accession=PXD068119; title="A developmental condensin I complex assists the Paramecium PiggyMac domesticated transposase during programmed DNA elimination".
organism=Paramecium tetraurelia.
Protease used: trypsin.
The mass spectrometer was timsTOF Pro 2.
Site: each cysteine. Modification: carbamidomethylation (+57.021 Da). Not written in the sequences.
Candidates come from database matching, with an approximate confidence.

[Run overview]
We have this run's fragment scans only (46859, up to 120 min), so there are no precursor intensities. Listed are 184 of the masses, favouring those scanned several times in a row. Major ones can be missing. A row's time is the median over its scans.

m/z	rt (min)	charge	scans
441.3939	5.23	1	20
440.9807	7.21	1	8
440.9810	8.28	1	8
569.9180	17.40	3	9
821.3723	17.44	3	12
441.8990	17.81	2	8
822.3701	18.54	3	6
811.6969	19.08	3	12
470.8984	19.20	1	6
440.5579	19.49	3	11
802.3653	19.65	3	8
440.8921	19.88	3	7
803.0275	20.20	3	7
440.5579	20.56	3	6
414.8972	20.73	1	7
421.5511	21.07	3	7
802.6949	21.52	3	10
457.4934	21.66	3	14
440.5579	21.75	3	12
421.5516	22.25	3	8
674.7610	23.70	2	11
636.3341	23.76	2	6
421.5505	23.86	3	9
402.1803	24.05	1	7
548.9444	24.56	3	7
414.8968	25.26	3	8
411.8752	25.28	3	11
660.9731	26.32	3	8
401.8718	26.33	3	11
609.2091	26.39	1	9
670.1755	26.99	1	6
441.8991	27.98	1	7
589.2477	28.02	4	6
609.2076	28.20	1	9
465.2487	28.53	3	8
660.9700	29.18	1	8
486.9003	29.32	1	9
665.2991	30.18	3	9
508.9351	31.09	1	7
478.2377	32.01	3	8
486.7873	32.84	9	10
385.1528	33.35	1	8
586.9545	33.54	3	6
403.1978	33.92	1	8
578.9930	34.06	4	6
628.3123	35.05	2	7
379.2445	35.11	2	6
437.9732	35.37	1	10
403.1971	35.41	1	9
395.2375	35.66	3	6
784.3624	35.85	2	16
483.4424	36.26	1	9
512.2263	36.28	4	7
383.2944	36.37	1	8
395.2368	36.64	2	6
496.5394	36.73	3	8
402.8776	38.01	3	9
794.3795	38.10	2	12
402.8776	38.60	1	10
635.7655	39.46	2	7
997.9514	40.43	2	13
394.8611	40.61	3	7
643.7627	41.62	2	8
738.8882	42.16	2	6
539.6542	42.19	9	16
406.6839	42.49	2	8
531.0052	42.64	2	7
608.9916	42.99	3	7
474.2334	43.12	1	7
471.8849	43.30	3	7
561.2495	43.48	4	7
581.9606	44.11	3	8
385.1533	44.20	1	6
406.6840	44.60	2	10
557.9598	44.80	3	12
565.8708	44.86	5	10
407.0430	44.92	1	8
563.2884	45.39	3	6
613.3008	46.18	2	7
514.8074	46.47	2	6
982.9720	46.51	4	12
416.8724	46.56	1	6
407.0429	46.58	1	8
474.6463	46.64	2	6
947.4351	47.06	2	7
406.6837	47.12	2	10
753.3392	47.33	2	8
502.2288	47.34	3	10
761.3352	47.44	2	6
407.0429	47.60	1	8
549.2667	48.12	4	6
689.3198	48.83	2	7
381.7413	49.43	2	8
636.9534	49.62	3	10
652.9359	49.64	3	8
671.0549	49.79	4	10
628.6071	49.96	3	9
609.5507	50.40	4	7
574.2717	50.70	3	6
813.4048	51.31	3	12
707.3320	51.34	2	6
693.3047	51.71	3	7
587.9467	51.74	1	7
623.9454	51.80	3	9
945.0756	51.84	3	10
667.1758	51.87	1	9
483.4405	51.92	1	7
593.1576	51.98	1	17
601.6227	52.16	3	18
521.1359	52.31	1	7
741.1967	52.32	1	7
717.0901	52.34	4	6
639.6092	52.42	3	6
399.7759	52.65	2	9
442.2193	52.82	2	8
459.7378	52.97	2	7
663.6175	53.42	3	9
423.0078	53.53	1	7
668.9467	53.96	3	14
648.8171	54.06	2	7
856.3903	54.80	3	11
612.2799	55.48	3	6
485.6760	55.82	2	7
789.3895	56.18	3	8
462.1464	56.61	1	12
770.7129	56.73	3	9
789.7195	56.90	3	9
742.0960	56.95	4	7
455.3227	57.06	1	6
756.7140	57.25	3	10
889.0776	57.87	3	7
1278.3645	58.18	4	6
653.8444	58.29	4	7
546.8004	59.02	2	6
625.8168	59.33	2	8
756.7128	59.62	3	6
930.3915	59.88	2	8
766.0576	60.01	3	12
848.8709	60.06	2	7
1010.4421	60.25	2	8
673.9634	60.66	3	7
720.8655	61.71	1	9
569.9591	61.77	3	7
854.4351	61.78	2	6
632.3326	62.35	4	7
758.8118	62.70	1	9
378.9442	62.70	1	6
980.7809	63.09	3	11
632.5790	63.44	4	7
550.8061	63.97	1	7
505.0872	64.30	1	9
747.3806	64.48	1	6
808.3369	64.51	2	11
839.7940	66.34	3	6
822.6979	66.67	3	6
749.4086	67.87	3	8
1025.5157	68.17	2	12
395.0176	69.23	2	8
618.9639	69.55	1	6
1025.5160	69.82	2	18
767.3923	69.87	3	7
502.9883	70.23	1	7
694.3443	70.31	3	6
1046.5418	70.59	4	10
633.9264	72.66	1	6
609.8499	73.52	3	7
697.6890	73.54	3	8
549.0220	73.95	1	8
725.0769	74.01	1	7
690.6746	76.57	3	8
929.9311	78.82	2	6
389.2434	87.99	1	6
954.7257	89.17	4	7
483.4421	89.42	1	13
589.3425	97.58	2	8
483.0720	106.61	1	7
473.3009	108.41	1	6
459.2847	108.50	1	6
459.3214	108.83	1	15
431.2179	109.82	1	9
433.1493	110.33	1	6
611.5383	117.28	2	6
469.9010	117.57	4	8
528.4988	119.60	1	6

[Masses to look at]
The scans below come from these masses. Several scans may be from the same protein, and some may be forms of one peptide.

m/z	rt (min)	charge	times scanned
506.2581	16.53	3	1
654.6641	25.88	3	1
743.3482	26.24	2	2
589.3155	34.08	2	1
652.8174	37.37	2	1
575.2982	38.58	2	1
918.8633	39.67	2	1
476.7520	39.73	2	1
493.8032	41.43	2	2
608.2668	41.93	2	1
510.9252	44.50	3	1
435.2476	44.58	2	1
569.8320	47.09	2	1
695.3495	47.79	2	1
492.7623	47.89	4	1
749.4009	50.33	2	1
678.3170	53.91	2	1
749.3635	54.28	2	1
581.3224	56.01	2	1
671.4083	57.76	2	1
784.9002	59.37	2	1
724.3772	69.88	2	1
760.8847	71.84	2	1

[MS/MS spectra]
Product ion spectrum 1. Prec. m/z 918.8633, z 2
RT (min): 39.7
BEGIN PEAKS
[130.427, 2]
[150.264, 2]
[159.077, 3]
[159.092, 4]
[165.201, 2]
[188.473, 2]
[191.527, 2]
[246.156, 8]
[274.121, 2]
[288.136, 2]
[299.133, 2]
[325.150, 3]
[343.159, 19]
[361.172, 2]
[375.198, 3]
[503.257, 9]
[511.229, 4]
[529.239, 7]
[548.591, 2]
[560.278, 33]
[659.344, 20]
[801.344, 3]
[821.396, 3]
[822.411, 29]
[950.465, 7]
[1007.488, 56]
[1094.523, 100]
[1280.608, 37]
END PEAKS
Peptide matches: no confident match

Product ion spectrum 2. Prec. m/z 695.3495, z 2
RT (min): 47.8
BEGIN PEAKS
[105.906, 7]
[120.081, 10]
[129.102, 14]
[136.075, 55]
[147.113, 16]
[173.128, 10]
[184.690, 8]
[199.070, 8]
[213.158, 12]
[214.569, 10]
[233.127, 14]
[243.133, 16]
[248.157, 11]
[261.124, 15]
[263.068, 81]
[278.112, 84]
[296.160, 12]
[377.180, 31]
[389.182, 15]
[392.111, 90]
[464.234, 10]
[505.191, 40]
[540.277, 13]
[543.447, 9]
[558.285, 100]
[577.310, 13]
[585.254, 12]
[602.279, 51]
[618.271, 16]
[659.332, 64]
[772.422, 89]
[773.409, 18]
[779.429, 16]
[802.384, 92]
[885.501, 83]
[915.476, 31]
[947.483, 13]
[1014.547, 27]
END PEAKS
Peptide matches: {"M[Oxidation]DELLLTPEGQK": "almost certain, 99%"}
Source protein: Protein phosphatase 2C 1 (GSPATT00029903001, P49444) (or a close relative)
Assigned peaks:
| m/z | ion |
|---|---|
| 558.285 | y5 |
| 392.111 | b3 |
| 772.422 | y7 |
| 885.501 | y8 |
| 263.068 | b2 |
| 659.332 | y6 |
| 505.191 | b4 |
| 147.113 | y1 |
| 243.133 | int EL |
| 618.271 | b5 |
| 129.102 | y1-H2O |
| 540.277 | y5-H2O |
| 199.070 | b2-CH4SO |

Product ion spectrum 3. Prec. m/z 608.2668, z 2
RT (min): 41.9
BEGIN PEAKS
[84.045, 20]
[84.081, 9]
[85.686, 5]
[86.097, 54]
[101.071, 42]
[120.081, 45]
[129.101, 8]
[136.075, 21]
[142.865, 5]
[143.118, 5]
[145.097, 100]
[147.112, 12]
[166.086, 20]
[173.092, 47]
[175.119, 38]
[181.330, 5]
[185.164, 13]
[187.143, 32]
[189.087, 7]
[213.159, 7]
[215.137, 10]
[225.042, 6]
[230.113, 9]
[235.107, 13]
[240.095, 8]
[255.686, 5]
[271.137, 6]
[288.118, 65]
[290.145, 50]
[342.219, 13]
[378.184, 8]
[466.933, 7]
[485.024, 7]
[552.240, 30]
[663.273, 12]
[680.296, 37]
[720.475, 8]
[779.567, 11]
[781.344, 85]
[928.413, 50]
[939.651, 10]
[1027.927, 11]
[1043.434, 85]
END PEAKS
Peptide matches: {"TADFTQFDDR": "almost certain, 99%"}
Source protein: Uncharacterized protein (GSPATT00038044001, A0CFN7)
Assigned peaks:
| m/z | ion |
|---|---|
| 145.097 | a2 |
| 1043.434 | y8 |
| 781.344 | y6 |
| 288.118 | b3 |
| 928.413 | y7 |
| 290.145 | y2 |
| 173.092 | b2 |
| 120.081 | imm. F |
| 101.071 | imm. Q |
| 175.119 | y1 |
| 680.296 | y5 |
| 552.240 | y4 |
| 84.045 | imm. Q-NH3 |
| 663.273 | y5-NH3 |
| 230.113 | int TQ |

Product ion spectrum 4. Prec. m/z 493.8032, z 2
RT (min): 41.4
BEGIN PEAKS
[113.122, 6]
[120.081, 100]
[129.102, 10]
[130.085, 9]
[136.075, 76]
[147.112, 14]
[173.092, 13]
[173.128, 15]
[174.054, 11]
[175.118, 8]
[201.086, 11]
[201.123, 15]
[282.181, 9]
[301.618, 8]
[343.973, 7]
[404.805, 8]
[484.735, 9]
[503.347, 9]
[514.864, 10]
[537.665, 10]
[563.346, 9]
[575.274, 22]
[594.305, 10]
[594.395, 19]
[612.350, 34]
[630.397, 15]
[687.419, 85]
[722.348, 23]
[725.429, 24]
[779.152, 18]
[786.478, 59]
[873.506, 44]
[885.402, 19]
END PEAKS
Peptide matches: {"LSVGQTIIR": "almost certain, 99%"}
Source protein: cGMP-dependent protein kinase (pkg9-4, Q3SEP4)
Assigned peaks:
| m/z | ion |
|---|---|
| 687.419 | y6 |
| 786.478 | y7 |
| 873.506 | y8 |
| 630.397 | y5 |
| 201.123 | b2 |
| 173.128 | a2 |
| 282.181 | b3-H2O |
| 175.118 | y1 |
Probable second peptide in the scan: KGPLVVYFNENAK (3+), giving y1 147.112, y5 575.274, b6 594.395, y6 722.348, y7 885.402

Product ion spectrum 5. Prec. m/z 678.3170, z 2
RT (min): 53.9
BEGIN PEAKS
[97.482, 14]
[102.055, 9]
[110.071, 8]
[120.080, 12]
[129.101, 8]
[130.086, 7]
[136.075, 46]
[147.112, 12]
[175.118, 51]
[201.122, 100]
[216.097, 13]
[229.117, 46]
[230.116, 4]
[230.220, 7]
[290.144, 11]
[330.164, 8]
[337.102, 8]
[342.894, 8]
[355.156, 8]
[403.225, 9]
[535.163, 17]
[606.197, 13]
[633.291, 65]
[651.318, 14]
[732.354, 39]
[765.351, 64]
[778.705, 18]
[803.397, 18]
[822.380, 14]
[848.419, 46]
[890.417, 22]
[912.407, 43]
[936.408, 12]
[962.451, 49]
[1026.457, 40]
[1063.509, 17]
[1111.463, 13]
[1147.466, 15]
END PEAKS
Peptide matches: {"DLTNFNTM[Oxidation]LDR": "almost certain, 99%"}
Source protein: Dyp-type peroxidase (GSPATT00001549001, A0CX29)
Assigned peaks:
| m/z | ion |
|---|---|
| 201.122 | a2 |
| 633.291 | y5-H2O |
| 765.351 | y6 |
| 175.118 | y1 |
| 848.419 | y7-CH4SO |
| 229.117 | b2 |
| 912.407 | y7 |
| 1026.457 | y8 |
| 1063.509 | y9-CH4SO |
| 651.318 | y5 |
| 216.097 | int TN |
| 120.080 | imm. F |
| 290.144 | y2 |
| 403.225 | y3 |
| 330.164 | b3 |

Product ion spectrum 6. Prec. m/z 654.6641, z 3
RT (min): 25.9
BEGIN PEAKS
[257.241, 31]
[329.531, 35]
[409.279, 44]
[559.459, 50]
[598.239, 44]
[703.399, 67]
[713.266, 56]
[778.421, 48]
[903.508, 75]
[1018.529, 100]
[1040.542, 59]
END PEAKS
Peptide matches: {"QTQSQNEKDSIQVDTLK": "about even, 60%"}
Source protein: RanBD1 domain-containing protein (GSPATT00031689001, A0BSE1), if the peptide is right
Assigned peaks:
| m/z | ion |
|---|---|
| 1018.529 | y9 |
| 903.508 | y8 |
| 703.399 | y6 |

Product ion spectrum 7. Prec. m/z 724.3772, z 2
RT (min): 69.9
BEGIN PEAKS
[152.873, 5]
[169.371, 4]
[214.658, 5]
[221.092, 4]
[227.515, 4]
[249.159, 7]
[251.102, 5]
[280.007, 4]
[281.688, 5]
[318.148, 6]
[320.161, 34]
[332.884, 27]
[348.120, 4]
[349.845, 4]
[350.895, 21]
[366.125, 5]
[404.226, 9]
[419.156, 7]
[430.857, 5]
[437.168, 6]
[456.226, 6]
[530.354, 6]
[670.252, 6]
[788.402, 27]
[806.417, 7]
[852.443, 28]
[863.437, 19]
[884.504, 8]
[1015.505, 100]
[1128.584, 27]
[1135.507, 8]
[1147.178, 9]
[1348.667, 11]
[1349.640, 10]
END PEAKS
Peptide matches: {"VGYLYNYDSLLK": "highly likely, 90%"}
Source protein: Uncharacterized protein (GSPATT00022334001, A0E1J7)
Assigned peaks:
| m/z | ion |
|---|---|
| 1015.505 | y8 |
| 320.161 | b3 |
| 852.443 | y7 |
| 1128.584 | y9 |
| 1348.667 | y11 |
| 366.125 | int YDS |
| 348.120 | int YDS-H2O |
| 221.092 | int GY |

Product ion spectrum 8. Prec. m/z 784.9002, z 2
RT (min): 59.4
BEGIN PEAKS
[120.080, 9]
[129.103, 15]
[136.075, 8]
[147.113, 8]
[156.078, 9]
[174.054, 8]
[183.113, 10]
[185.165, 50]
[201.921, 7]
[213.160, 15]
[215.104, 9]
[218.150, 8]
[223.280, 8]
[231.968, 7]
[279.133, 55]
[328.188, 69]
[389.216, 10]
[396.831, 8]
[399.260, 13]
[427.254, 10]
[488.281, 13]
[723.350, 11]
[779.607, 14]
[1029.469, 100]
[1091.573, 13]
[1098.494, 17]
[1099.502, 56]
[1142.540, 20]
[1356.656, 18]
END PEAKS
Peptide matches: {"IVDVLGEYYQQNK": "almost certain, 99%"}
Source protein: MIF4G-like type 2 domain-containing protein (GSPATT00009753001, A0CRM1)
Assigned peaks:
| m/z | ion |
|---|---|
| 1029.469 | y8 |
| 328.188 | b3 |
| 185.165 | a2 |
| 1142.540 | y9 |
| 1356.656 | y11 |
| 213.160 | b2 |
| 129.103 | y1-H2O |
| 399.260 | a4 |
| 427.254 | b4 |
| 389.216 | y3 |
| 215.104 | int VD |
| 136.075 | imm. Y |
| 147.113 | y1 |

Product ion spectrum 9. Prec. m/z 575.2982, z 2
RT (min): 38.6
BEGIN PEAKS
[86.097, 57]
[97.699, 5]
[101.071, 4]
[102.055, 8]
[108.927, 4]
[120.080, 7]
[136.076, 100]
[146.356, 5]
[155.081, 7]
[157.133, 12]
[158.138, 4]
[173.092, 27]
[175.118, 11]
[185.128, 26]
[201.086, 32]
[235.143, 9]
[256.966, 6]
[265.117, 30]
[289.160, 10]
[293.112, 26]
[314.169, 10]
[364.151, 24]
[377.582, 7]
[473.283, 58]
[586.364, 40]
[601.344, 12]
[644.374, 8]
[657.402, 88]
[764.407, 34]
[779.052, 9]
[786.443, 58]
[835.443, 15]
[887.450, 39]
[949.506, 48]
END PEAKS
Peptide matches: {"AEYEAIGQIR": "almost certain, 99%"}
Source protein: Uncharacterized protein (GSPATT00007984001, A0CKX0)
Assigned peaks:
| m/z | ion |
|---|---|
| 136.076 | imm. Y |
| 657.402 | y6 |
| 473.283 | y4 |
| 786.443 | y7 |
| 86.097 | imm. L/I |
| 949.506 | y8 |
| 586.364 | y5 |
| 201.086 | b2 |
| 265.117 | int EY-CO |
| 173.092 | a2 |
| 185.128 | int AI |
| 293.112 | int EY |
| 364.151 | b3 |
| 157.133 | int AI-CO |
| 175.118 | y1 |
| 314.169 | int EAI |
| 102.055 | imm. E |
| 101.071 | imm. Q |
| 158.138 | int AI-CO isotope |

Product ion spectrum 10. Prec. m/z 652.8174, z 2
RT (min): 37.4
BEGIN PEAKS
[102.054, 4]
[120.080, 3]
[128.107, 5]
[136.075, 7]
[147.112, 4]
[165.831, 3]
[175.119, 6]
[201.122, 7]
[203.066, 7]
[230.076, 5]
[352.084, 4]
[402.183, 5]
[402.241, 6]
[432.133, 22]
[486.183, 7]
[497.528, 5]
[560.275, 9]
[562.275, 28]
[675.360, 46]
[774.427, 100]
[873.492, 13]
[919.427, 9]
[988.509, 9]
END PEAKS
Peptide matches: {"SDNDVVICGAVR": "almost certain, 99%"}
Source protein: acetyl-CoA C-acyltransferase (GSPATT00023190001, A0E400)
Assigned peaks:
| m/z | ion |
|---|---|
| 774.427 | y7 |
| 675.360 | y6 |
| 562.275 | y5 |
| 432.133 | b4 |
| 873.492 | y8 |
| 988.509 | y9 |
| 203.066 | b2 |
| 175.119 | y1 |
| 402.241 | y4 |
| 230.076 | int DN |

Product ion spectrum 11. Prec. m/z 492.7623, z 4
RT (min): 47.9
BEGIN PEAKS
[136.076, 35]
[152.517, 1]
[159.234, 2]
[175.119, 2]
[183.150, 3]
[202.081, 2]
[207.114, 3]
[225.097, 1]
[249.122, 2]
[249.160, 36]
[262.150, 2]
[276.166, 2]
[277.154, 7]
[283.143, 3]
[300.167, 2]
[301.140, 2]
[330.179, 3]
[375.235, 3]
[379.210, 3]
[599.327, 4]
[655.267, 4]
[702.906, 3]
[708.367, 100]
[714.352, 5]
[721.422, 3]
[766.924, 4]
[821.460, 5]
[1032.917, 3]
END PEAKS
Peptide matches: {"SNSFELRPLPIDSHVTR": "highly likely, 90%"}
Source protein: Dyp-type peroxidase (GSPATT00001549001, A0CX29)
Assigned peaks:
| m/z | ion |
|---|---|
| 714.352 | y6 |
| 766.924 | y13 2+ |
| 599.327 | y5 |
| 375.235 | y3 |
| 175.119 | y1 |
| 202.081 | b2 |
| 300.167 | y5 2+ |
| 276.166 | y2 |

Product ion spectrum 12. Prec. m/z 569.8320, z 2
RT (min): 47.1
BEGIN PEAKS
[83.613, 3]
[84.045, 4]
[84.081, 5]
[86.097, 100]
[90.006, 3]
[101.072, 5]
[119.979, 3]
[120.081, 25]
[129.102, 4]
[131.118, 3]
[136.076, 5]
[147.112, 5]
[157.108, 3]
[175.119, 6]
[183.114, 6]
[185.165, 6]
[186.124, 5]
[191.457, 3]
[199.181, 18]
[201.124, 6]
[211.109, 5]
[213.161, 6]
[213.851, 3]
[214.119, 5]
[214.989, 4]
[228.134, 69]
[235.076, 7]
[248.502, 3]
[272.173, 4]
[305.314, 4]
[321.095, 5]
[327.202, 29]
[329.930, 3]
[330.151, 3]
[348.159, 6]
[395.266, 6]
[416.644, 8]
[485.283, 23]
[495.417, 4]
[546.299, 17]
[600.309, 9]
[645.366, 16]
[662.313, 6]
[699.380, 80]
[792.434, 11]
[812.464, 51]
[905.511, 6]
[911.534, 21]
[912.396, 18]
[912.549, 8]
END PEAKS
Peptide matches: {"INVIVDNVPR": "highly likely, 95%"}
Source protein: cGMP-dependent protein kinase (pkg9-4, Q3SEP4)
Assigned peaks:
| m/z | ion |
|---|---|
| 86.097 | imm. L/I |
| 699.380 | y6 |
| 228.134 | b2 |
| 812.464 | y7 |
| 327.202 | b3 |
| 485.283 | y4 |
| 911.534 | y8 |
| 600.309 | y5 |
| 175.119 | y1 |
| 185.165 | int VI-CO |
| 213.161 | int VI |
| 214.119 | int NV |
| 211.109 | b2-NH3 |
| 186.124 | int NV-CO |
| 272.173 | y2 |
| 157.108 | y1-H2O |

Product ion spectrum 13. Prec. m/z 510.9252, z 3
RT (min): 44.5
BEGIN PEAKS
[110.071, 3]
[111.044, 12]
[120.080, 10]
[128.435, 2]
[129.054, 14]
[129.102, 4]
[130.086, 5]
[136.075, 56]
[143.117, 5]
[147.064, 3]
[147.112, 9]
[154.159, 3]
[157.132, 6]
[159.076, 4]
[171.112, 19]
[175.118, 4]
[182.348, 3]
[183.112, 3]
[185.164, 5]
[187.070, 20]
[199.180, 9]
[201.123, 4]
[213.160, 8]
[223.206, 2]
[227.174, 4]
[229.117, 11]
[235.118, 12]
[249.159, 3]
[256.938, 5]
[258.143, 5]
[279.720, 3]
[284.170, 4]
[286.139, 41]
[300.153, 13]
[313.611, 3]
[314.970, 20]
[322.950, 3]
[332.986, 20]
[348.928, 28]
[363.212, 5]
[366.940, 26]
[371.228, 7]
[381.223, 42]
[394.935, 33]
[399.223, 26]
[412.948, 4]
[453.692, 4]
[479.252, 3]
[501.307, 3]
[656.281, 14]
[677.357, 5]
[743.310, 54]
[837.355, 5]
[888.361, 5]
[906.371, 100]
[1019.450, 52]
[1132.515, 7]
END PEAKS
Peptide matches: {"IGEVLLYSCDPHK": "almost certain, 99%"}
Source protein: Uncharacterized protein (GSPATT00038044001, A0CFN7)
Assigned peaks:
| m/z | ion |
|---|---|
| 906.371 | y7 |
| 136.075 | imm. Y |
| 743.310 | y6 |
| 1019.450 | y8 |
| 381.223 | y3 |
| 286.139 | int GEV |
| 399.223 | b4 |
| 187.070 | int GE |
| 171.112 | b2 |
| 656.281 | y5 |
| 300.153 | b3 |
| 235.118 | int PH |
| 229.117 | int EV |
| 147.112 | y1 |
| 199.180 | int LL-CO |
| 213.160 | int VL |
| 371.228 | a4 |
| 185.164 | int VL-CO |
| 363.212 | y3-H2O |
| 130.086 | y1-NH3 |
| 143.117 | a2 |
| 888.361 | y7-H2O |
| 129.102 | y1-H2O |
| 284.170 | y2 |
| 453.692 | y7 2+ |
| 227.174 | int LL |
| 159.076 | int GE-CO |
| 201.123 | int EV-CO |
| 110.071 | imm. H |

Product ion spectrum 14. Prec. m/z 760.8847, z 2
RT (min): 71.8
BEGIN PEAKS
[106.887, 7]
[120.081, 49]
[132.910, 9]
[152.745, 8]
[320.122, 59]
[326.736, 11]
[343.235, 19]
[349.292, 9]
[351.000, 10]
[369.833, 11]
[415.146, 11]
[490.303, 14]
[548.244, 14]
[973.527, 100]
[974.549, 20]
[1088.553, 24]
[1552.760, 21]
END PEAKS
Peptide matches: {"FGDLDPVSAEFPVK": "highly likely, 90%"}
Source protein: LamG-like jellyroll fold domain-containing protein (GSPATT00006906001, A0C9Y2)
Assigned peaks:
| m/z | ion |
|---|---|
| 973.527 | y9 |
| 320.122 | b3 |
| 120.081 | imm. F |
| 1088.553 | y10 |
| 343.235 | y3 |
| 548.244 | b5 |
| 490.303 | y4 |

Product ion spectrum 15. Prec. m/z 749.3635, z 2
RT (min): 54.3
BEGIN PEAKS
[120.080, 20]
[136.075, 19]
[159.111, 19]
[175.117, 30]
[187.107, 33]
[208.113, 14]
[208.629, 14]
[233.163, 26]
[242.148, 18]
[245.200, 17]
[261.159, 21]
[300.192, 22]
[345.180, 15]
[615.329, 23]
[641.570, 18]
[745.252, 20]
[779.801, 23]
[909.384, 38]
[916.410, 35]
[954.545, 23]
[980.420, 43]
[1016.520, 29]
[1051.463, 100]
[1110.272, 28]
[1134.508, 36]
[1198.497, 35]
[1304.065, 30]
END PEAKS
Peptide matches: {"SVIFAASEM[Oxidation]QGWR": "highly likely, 90%"}
Source protein: Protein phosphatase 2C 1 (GSPATT00029903001, P49444) (or a close relative)
Assigned peaks:
| m/z | ion |
|---|---|
| 1051.463 | y9 |
| 980.420 | y8 |
| 909.384 | y7 |
| 187.107 | b2 |
| 175.117 | y1 |
| 233.163 | int IF-CO |
| 300.192 | b3 |
| 261.159 | int IF |
| 120.080 | imm. F |
| 159.111 | a2 |

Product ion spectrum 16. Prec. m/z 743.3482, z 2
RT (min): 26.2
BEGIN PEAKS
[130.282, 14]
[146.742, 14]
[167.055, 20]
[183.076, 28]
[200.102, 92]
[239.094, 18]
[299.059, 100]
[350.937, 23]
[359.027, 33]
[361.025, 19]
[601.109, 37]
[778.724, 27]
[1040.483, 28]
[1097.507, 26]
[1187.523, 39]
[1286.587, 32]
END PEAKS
Peptide matches: {"AQVM[Oxidation]NDESSYVVK": "highly likely, 90%"}
Source protein: Uncharacterized protein (GSPATT00038044001, A0CFN7)
Assigned peaks:
| m/z | ion |
|---|---|
| 200.102 | b2 |
| 1187.523 | y10 |
| 1286.587 | y11 |
| 183.076 | b2-NH3 |
| 1040.483 | y9 |

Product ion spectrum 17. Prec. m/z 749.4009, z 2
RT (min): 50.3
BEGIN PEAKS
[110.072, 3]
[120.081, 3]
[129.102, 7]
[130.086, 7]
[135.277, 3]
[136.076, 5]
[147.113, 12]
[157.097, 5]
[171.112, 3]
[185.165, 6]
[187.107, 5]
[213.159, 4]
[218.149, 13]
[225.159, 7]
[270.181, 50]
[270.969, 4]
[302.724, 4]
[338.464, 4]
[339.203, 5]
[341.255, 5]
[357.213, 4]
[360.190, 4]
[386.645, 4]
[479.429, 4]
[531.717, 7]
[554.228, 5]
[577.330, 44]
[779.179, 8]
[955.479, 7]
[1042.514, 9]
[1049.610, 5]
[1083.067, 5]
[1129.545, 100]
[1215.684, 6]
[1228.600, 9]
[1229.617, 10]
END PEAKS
Peptide matches: {"VGLVSSTNYPYVAK": "almost certain, 99%"}
Source protein: Putative cathepsin L 3 (GSPATT00022199001, Q94715)
Assigned peaks:
| m/z | ion |
|---|---|
| 1129.545 | y10 |
| 270.181 | b3 |
| 577.330 | y5 |
| 218.149 | y2 |
| 147.113 | y1 |
| 1042.514 | y9 |
| 1228.600 | y11 |
| 955.479 | y8 |
| 130.086 | y1-NH3 |
| 129.102 | a2 |
| 185.165 | int LV-CO |
| 136.076 | imm. Y |
| 187.107 | int VS |
| 157.097 | b2 |
| 357.213 | int GLVS |
| 360.190 | int PYV |
| 213.159 | int LV |
| 171.112 | int GL |

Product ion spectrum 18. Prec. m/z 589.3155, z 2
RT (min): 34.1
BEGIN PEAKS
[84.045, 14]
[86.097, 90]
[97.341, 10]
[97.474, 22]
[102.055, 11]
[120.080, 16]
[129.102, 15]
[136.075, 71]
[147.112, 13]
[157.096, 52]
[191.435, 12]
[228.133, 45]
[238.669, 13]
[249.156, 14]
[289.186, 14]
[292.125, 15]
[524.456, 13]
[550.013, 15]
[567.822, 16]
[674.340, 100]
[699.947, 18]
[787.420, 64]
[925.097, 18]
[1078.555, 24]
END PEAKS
Peptide matches: {"VGAYIGNVDAAK": "almost certain, 99%"}
Source protein: LamG-like jellyroll fold domain-containing protein (GSPATT00006906001, A0C9Y2)
Assigned peaks:
| m/z | ion |
|---|---|
| 674.340 | y7 |
| 86.097 | imm. L/I |
| 136.075 | imm. Y |
| 787.420 | y8 |
| 157.096 | b2 |
| 228.133 | b3 |
| 1078.555 | y11 |
| 292.125 | int GAY |
| 129.102 | a2 |
| 289.186 | y3 |
| 147.112 | y1 |

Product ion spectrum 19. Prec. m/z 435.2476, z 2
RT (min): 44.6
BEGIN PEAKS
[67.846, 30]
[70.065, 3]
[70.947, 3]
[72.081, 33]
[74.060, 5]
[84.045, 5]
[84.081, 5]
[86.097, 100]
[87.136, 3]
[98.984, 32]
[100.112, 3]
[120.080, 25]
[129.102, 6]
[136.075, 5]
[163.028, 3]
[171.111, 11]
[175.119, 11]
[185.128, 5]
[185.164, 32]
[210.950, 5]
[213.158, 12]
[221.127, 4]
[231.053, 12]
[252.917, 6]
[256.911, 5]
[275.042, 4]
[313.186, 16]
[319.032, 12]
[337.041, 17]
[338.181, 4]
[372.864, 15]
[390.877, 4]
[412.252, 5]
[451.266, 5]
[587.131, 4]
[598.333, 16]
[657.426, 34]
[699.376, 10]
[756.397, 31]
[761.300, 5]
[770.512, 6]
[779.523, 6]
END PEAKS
Peptide matches: {"IGTFLYR": "almost certain, 99%"}
Source protein: a variant or close relative of Uncharacterized protein (GSPATT00032500001, A0BVT1)
Assigned peaks:
| m/z | ion |
|---|---|
| 86.097 | imm. L/I |
| 756.397 | y6 |
| 120.080 | imm. F |
| 598.333 | y4 |
| 171.111 | b2 |
| 175.119 | y1 |
| 699.376 | y5 |
| 136.075 | imm. Y |
| 74.060 | imm. T |
| 451.266 | y3 |
| 338.181 | y2 |

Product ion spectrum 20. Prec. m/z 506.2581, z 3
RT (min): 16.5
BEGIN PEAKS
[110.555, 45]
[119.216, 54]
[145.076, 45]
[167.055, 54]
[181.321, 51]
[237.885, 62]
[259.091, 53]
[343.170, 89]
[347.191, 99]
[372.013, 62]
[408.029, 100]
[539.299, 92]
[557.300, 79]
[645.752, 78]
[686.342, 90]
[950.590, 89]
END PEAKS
Peptide matches: {"RGELTEEQQVAEK": "highly likely, 90%"}
Source protein: 60S ribosomal protein L6 (GSPATT00019021001, A0DP72)
Assigned peaks:
| m/z | ion |
|---|---|
| 347.191 | y3 |
| 539.299 | b5-H2O |
| 686.342 | b6 |
| 343.170 | b3 |
| 557.300 | b5 |

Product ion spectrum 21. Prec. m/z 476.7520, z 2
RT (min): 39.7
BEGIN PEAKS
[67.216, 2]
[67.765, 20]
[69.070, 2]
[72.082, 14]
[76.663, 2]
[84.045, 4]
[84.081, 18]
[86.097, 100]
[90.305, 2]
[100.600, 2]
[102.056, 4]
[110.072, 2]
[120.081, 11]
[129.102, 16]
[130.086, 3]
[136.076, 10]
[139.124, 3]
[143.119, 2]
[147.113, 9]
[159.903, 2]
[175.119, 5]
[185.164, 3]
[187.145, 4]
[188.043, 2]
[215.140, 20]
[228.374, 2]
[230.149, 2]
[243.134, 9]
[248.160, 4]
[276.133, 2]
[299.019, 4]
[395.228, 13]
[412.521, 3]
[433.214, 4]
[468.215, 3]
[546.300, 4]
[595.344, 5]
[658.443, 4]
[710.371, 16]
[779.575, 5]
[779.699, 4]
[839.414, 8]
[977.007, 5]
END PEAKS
Peptide matches: {"IEDSIFTK": "highly likely, 95%"}
Source protein: Uncharacterized protein (GSPATT00032500001, A0BVT1)
Assigned peaks:
| m/z | ion |
|---|---|
| 86.097 | imm. L/I |
| 215.140 | a2 |
| 84.081 | imm. K-NH3 |
| 710.371 | y6 |
| 129.102 | y1-H2O |
| 395.228 | y3 |
| 120.081 | imm. F |
| 147.113 | y1 |
| 243.134 | b2 |
| 839.414 | y7 |
| 595.344 | y5 |
| 248.160 | y2 |
| 84.045 | imm. E-H2O |
| 102.056 | imm. E |
| 130.086 | y1-NH3 |
| 230.149 | y2-H2O |

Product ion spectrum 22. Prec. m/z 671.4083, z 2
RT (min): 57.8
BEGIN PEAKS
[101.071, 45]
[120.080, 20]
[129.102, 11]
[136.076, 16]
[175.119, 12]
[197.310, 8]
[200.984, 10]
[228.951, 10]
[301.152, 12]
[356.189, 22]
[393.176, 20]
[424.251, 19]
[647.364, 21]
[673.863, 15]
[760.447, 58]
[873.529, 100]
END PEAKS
Peptide matches: {"INQILLLQTASK": "highly likely, 90%"}
Source protein: Uncharacterized protein (GSPATT00002086001, A0DFZ1)
Assigned peaks:
| m/z | ion |
|---|---|
| 873.529 | y8 |
| 760.447 | y7 |
| 101.071 | imm. Q |
| 356.189 | b3 |
| 647.364 | y6 |
| 301.152 | int QTA |
| 129.102 | y1-H2O |

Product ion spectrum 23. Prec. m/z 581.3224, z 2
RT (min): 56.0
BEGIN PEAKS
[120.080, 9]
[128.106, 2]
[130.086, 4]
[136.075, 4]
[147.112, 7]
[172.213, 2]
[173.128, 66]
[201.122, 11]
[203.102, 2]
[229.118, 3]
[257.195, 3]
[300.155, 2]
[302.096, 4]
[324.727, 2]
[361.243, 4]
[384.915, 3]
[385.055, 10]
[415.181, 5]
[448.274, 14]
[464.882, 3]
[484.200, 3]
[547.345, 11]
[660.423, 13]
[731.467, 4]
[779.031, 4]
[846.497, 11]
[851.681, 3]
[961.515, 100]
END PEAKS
Peptide matches: {"SIDDALVSTIK": "almost certain, 99%"}
Source protein: 60S ribosomal protein L6 (GSPATT00019021001, A0DP72)
Assigned peaks:
| m/z | ion |
|---|---|
| 961.515 | y9 |
| 173.128 | a2 |
| 448.274 | y4 |
| 660.423 | y6 |
| 201.122 | b2 |
| 846.497 | y8 |
| 547.345 | y5 |
| 147.112 | y1 |
| 415.181 | int IDDA |
| 731.467 | y7 |
| 302.096 | int DDA |
| 361.243 | y3 |
| 130.086 | y1-NH3 |
| 484.200 | b5-H2O |
| 229.118 | int ID |
| 300.155 | int DAL |

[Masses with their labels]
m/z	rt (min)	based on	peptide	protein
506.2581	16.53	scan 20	RGELTEEQQVAEK	60S ribosomal protein L6 (A0DP72)
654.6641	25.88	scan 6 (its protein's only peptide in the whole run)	QTQSQNEKDSIQVDTLK (uncertain)	RanBD1 domain-containing protein (A0BSE1), if the peptide is right (rests on one peptide)
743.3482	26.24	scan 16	AQVM[Oxidation]NDESSYVVK	Uncharacterized protein (A0CFN7)
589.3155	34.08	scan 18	VGAYIGNVDAAK	LamG-like jellyroll fold domain-containing protein (A0C9Y2)
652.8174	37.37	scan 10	SDNDVVICGAVR	acetyl-CoA C-acyltransferase (A0E400)
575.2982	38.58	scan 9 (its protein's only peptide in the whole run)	AEYEAIGQIR	Uncharacterized protein (A0CKX0) (rests on one peptide)
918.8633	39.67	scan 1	unknown	-
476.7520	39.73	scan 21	IEDSIFTK	Uncharacterized protein (A0BVT1)
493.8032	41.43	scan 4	LSVGQTIIR	pkg9-4
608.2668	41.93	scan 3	TADFTQFDDR	Uncharacterized protein (A0CFN7)
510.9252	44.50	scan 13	IGEVLLYSCDPHK	Uncharacterized protein (A0CFN7)
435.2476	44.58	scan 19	IGTFLYR	a variant or close relative of Uncharacterized protein (A0BVT1)
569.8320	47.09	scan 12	INVIVDNVPR	pkg9-4
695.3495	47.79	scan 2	M[Oxidation]DELLLTPEGQK	GSPATT00029903001 (or a close relative)
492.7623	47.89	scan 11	SNSFELRPLPIDSHVTR	Dyp-type peroxidase (A0CX29)
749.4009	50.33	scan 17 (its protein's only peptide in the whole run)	VGLVSSTNYPYVAK	GSPATT00022199001 (rests on one peptide)
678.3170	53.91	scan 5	DLTNFNTM[Oxidation]LDR	Dyp-type peroxidase (A0CX29)
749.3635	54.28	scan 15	SVIFAASEM[Oxidation]QGWR	GSPATT00029903001 (or a close relative)
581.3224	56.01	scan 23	SIDDALVSTIK	60S ribosomal protein L6 (A0DP72)
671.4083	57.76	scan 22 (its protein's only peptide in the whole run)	INQILLLQTASK	Uncharacterized protein (A0DFZ1) (rests on one peptide)
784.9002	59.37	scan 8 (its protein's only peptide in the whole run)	IVDVLGEYYQQNK	MIF4G-like type 2 domain-containing protein (A0CRM1) (rests on one peptide)
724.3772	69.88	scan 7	VGYLYNYDSLLK	Uncharacterized protein (A0E1J7)
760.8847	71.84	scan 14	FGDLDPVSAEFPVK	LamG-like jellyroll fold domain-containing protein (A0C9Y2)

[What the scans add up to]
- Scans 2 and 15: 2 peptides of Protein phosphatase 2C 1 (GSPATT00029903001, P49444). These scans cover residues 21-33 and 98-109 of its 300 residues. Each could also come from a close relative.
- Scans 3, 13 and 16: 3 peptides of Uncharacterized protein (GSPATT00038044001, A0CFN7). These scans cover residues 34-46, 62-74 and 172-181 of its 261 residues.
- Scans 4 and 12: 2 peptides of cGMP-dependent protein kinase (pkg9-4, Q3SEP4). These scans cover residues 104-112 and 128-137 of its 779 residues.
- Scans 5 and 11: 2 peptides of Dyp-type peroxidase (GSPATT00001549001, A0CX29). These scans cover residues 247-263 and 298-308 of its 343 residues.
- Scans 14 and 18: 2 peptides of LamG-like jellyroll fold domain-containing protein (GSPATT00006906001, A0C9Y2). These scans cover residues 62-75 and 955-966 of its 2753 residues.
- Scans 19 and 21: 2 peptides of Uncharacterized protein (GSPATT00032500001, A0BVT1) or of its close relatives.
- Scans 20 and 23: 2 peptides of 60S ribosomal protein L6 (GSPATT00019021001, A0DP72). These scans cover residues 128-140 and 152-162 of its 188 residues.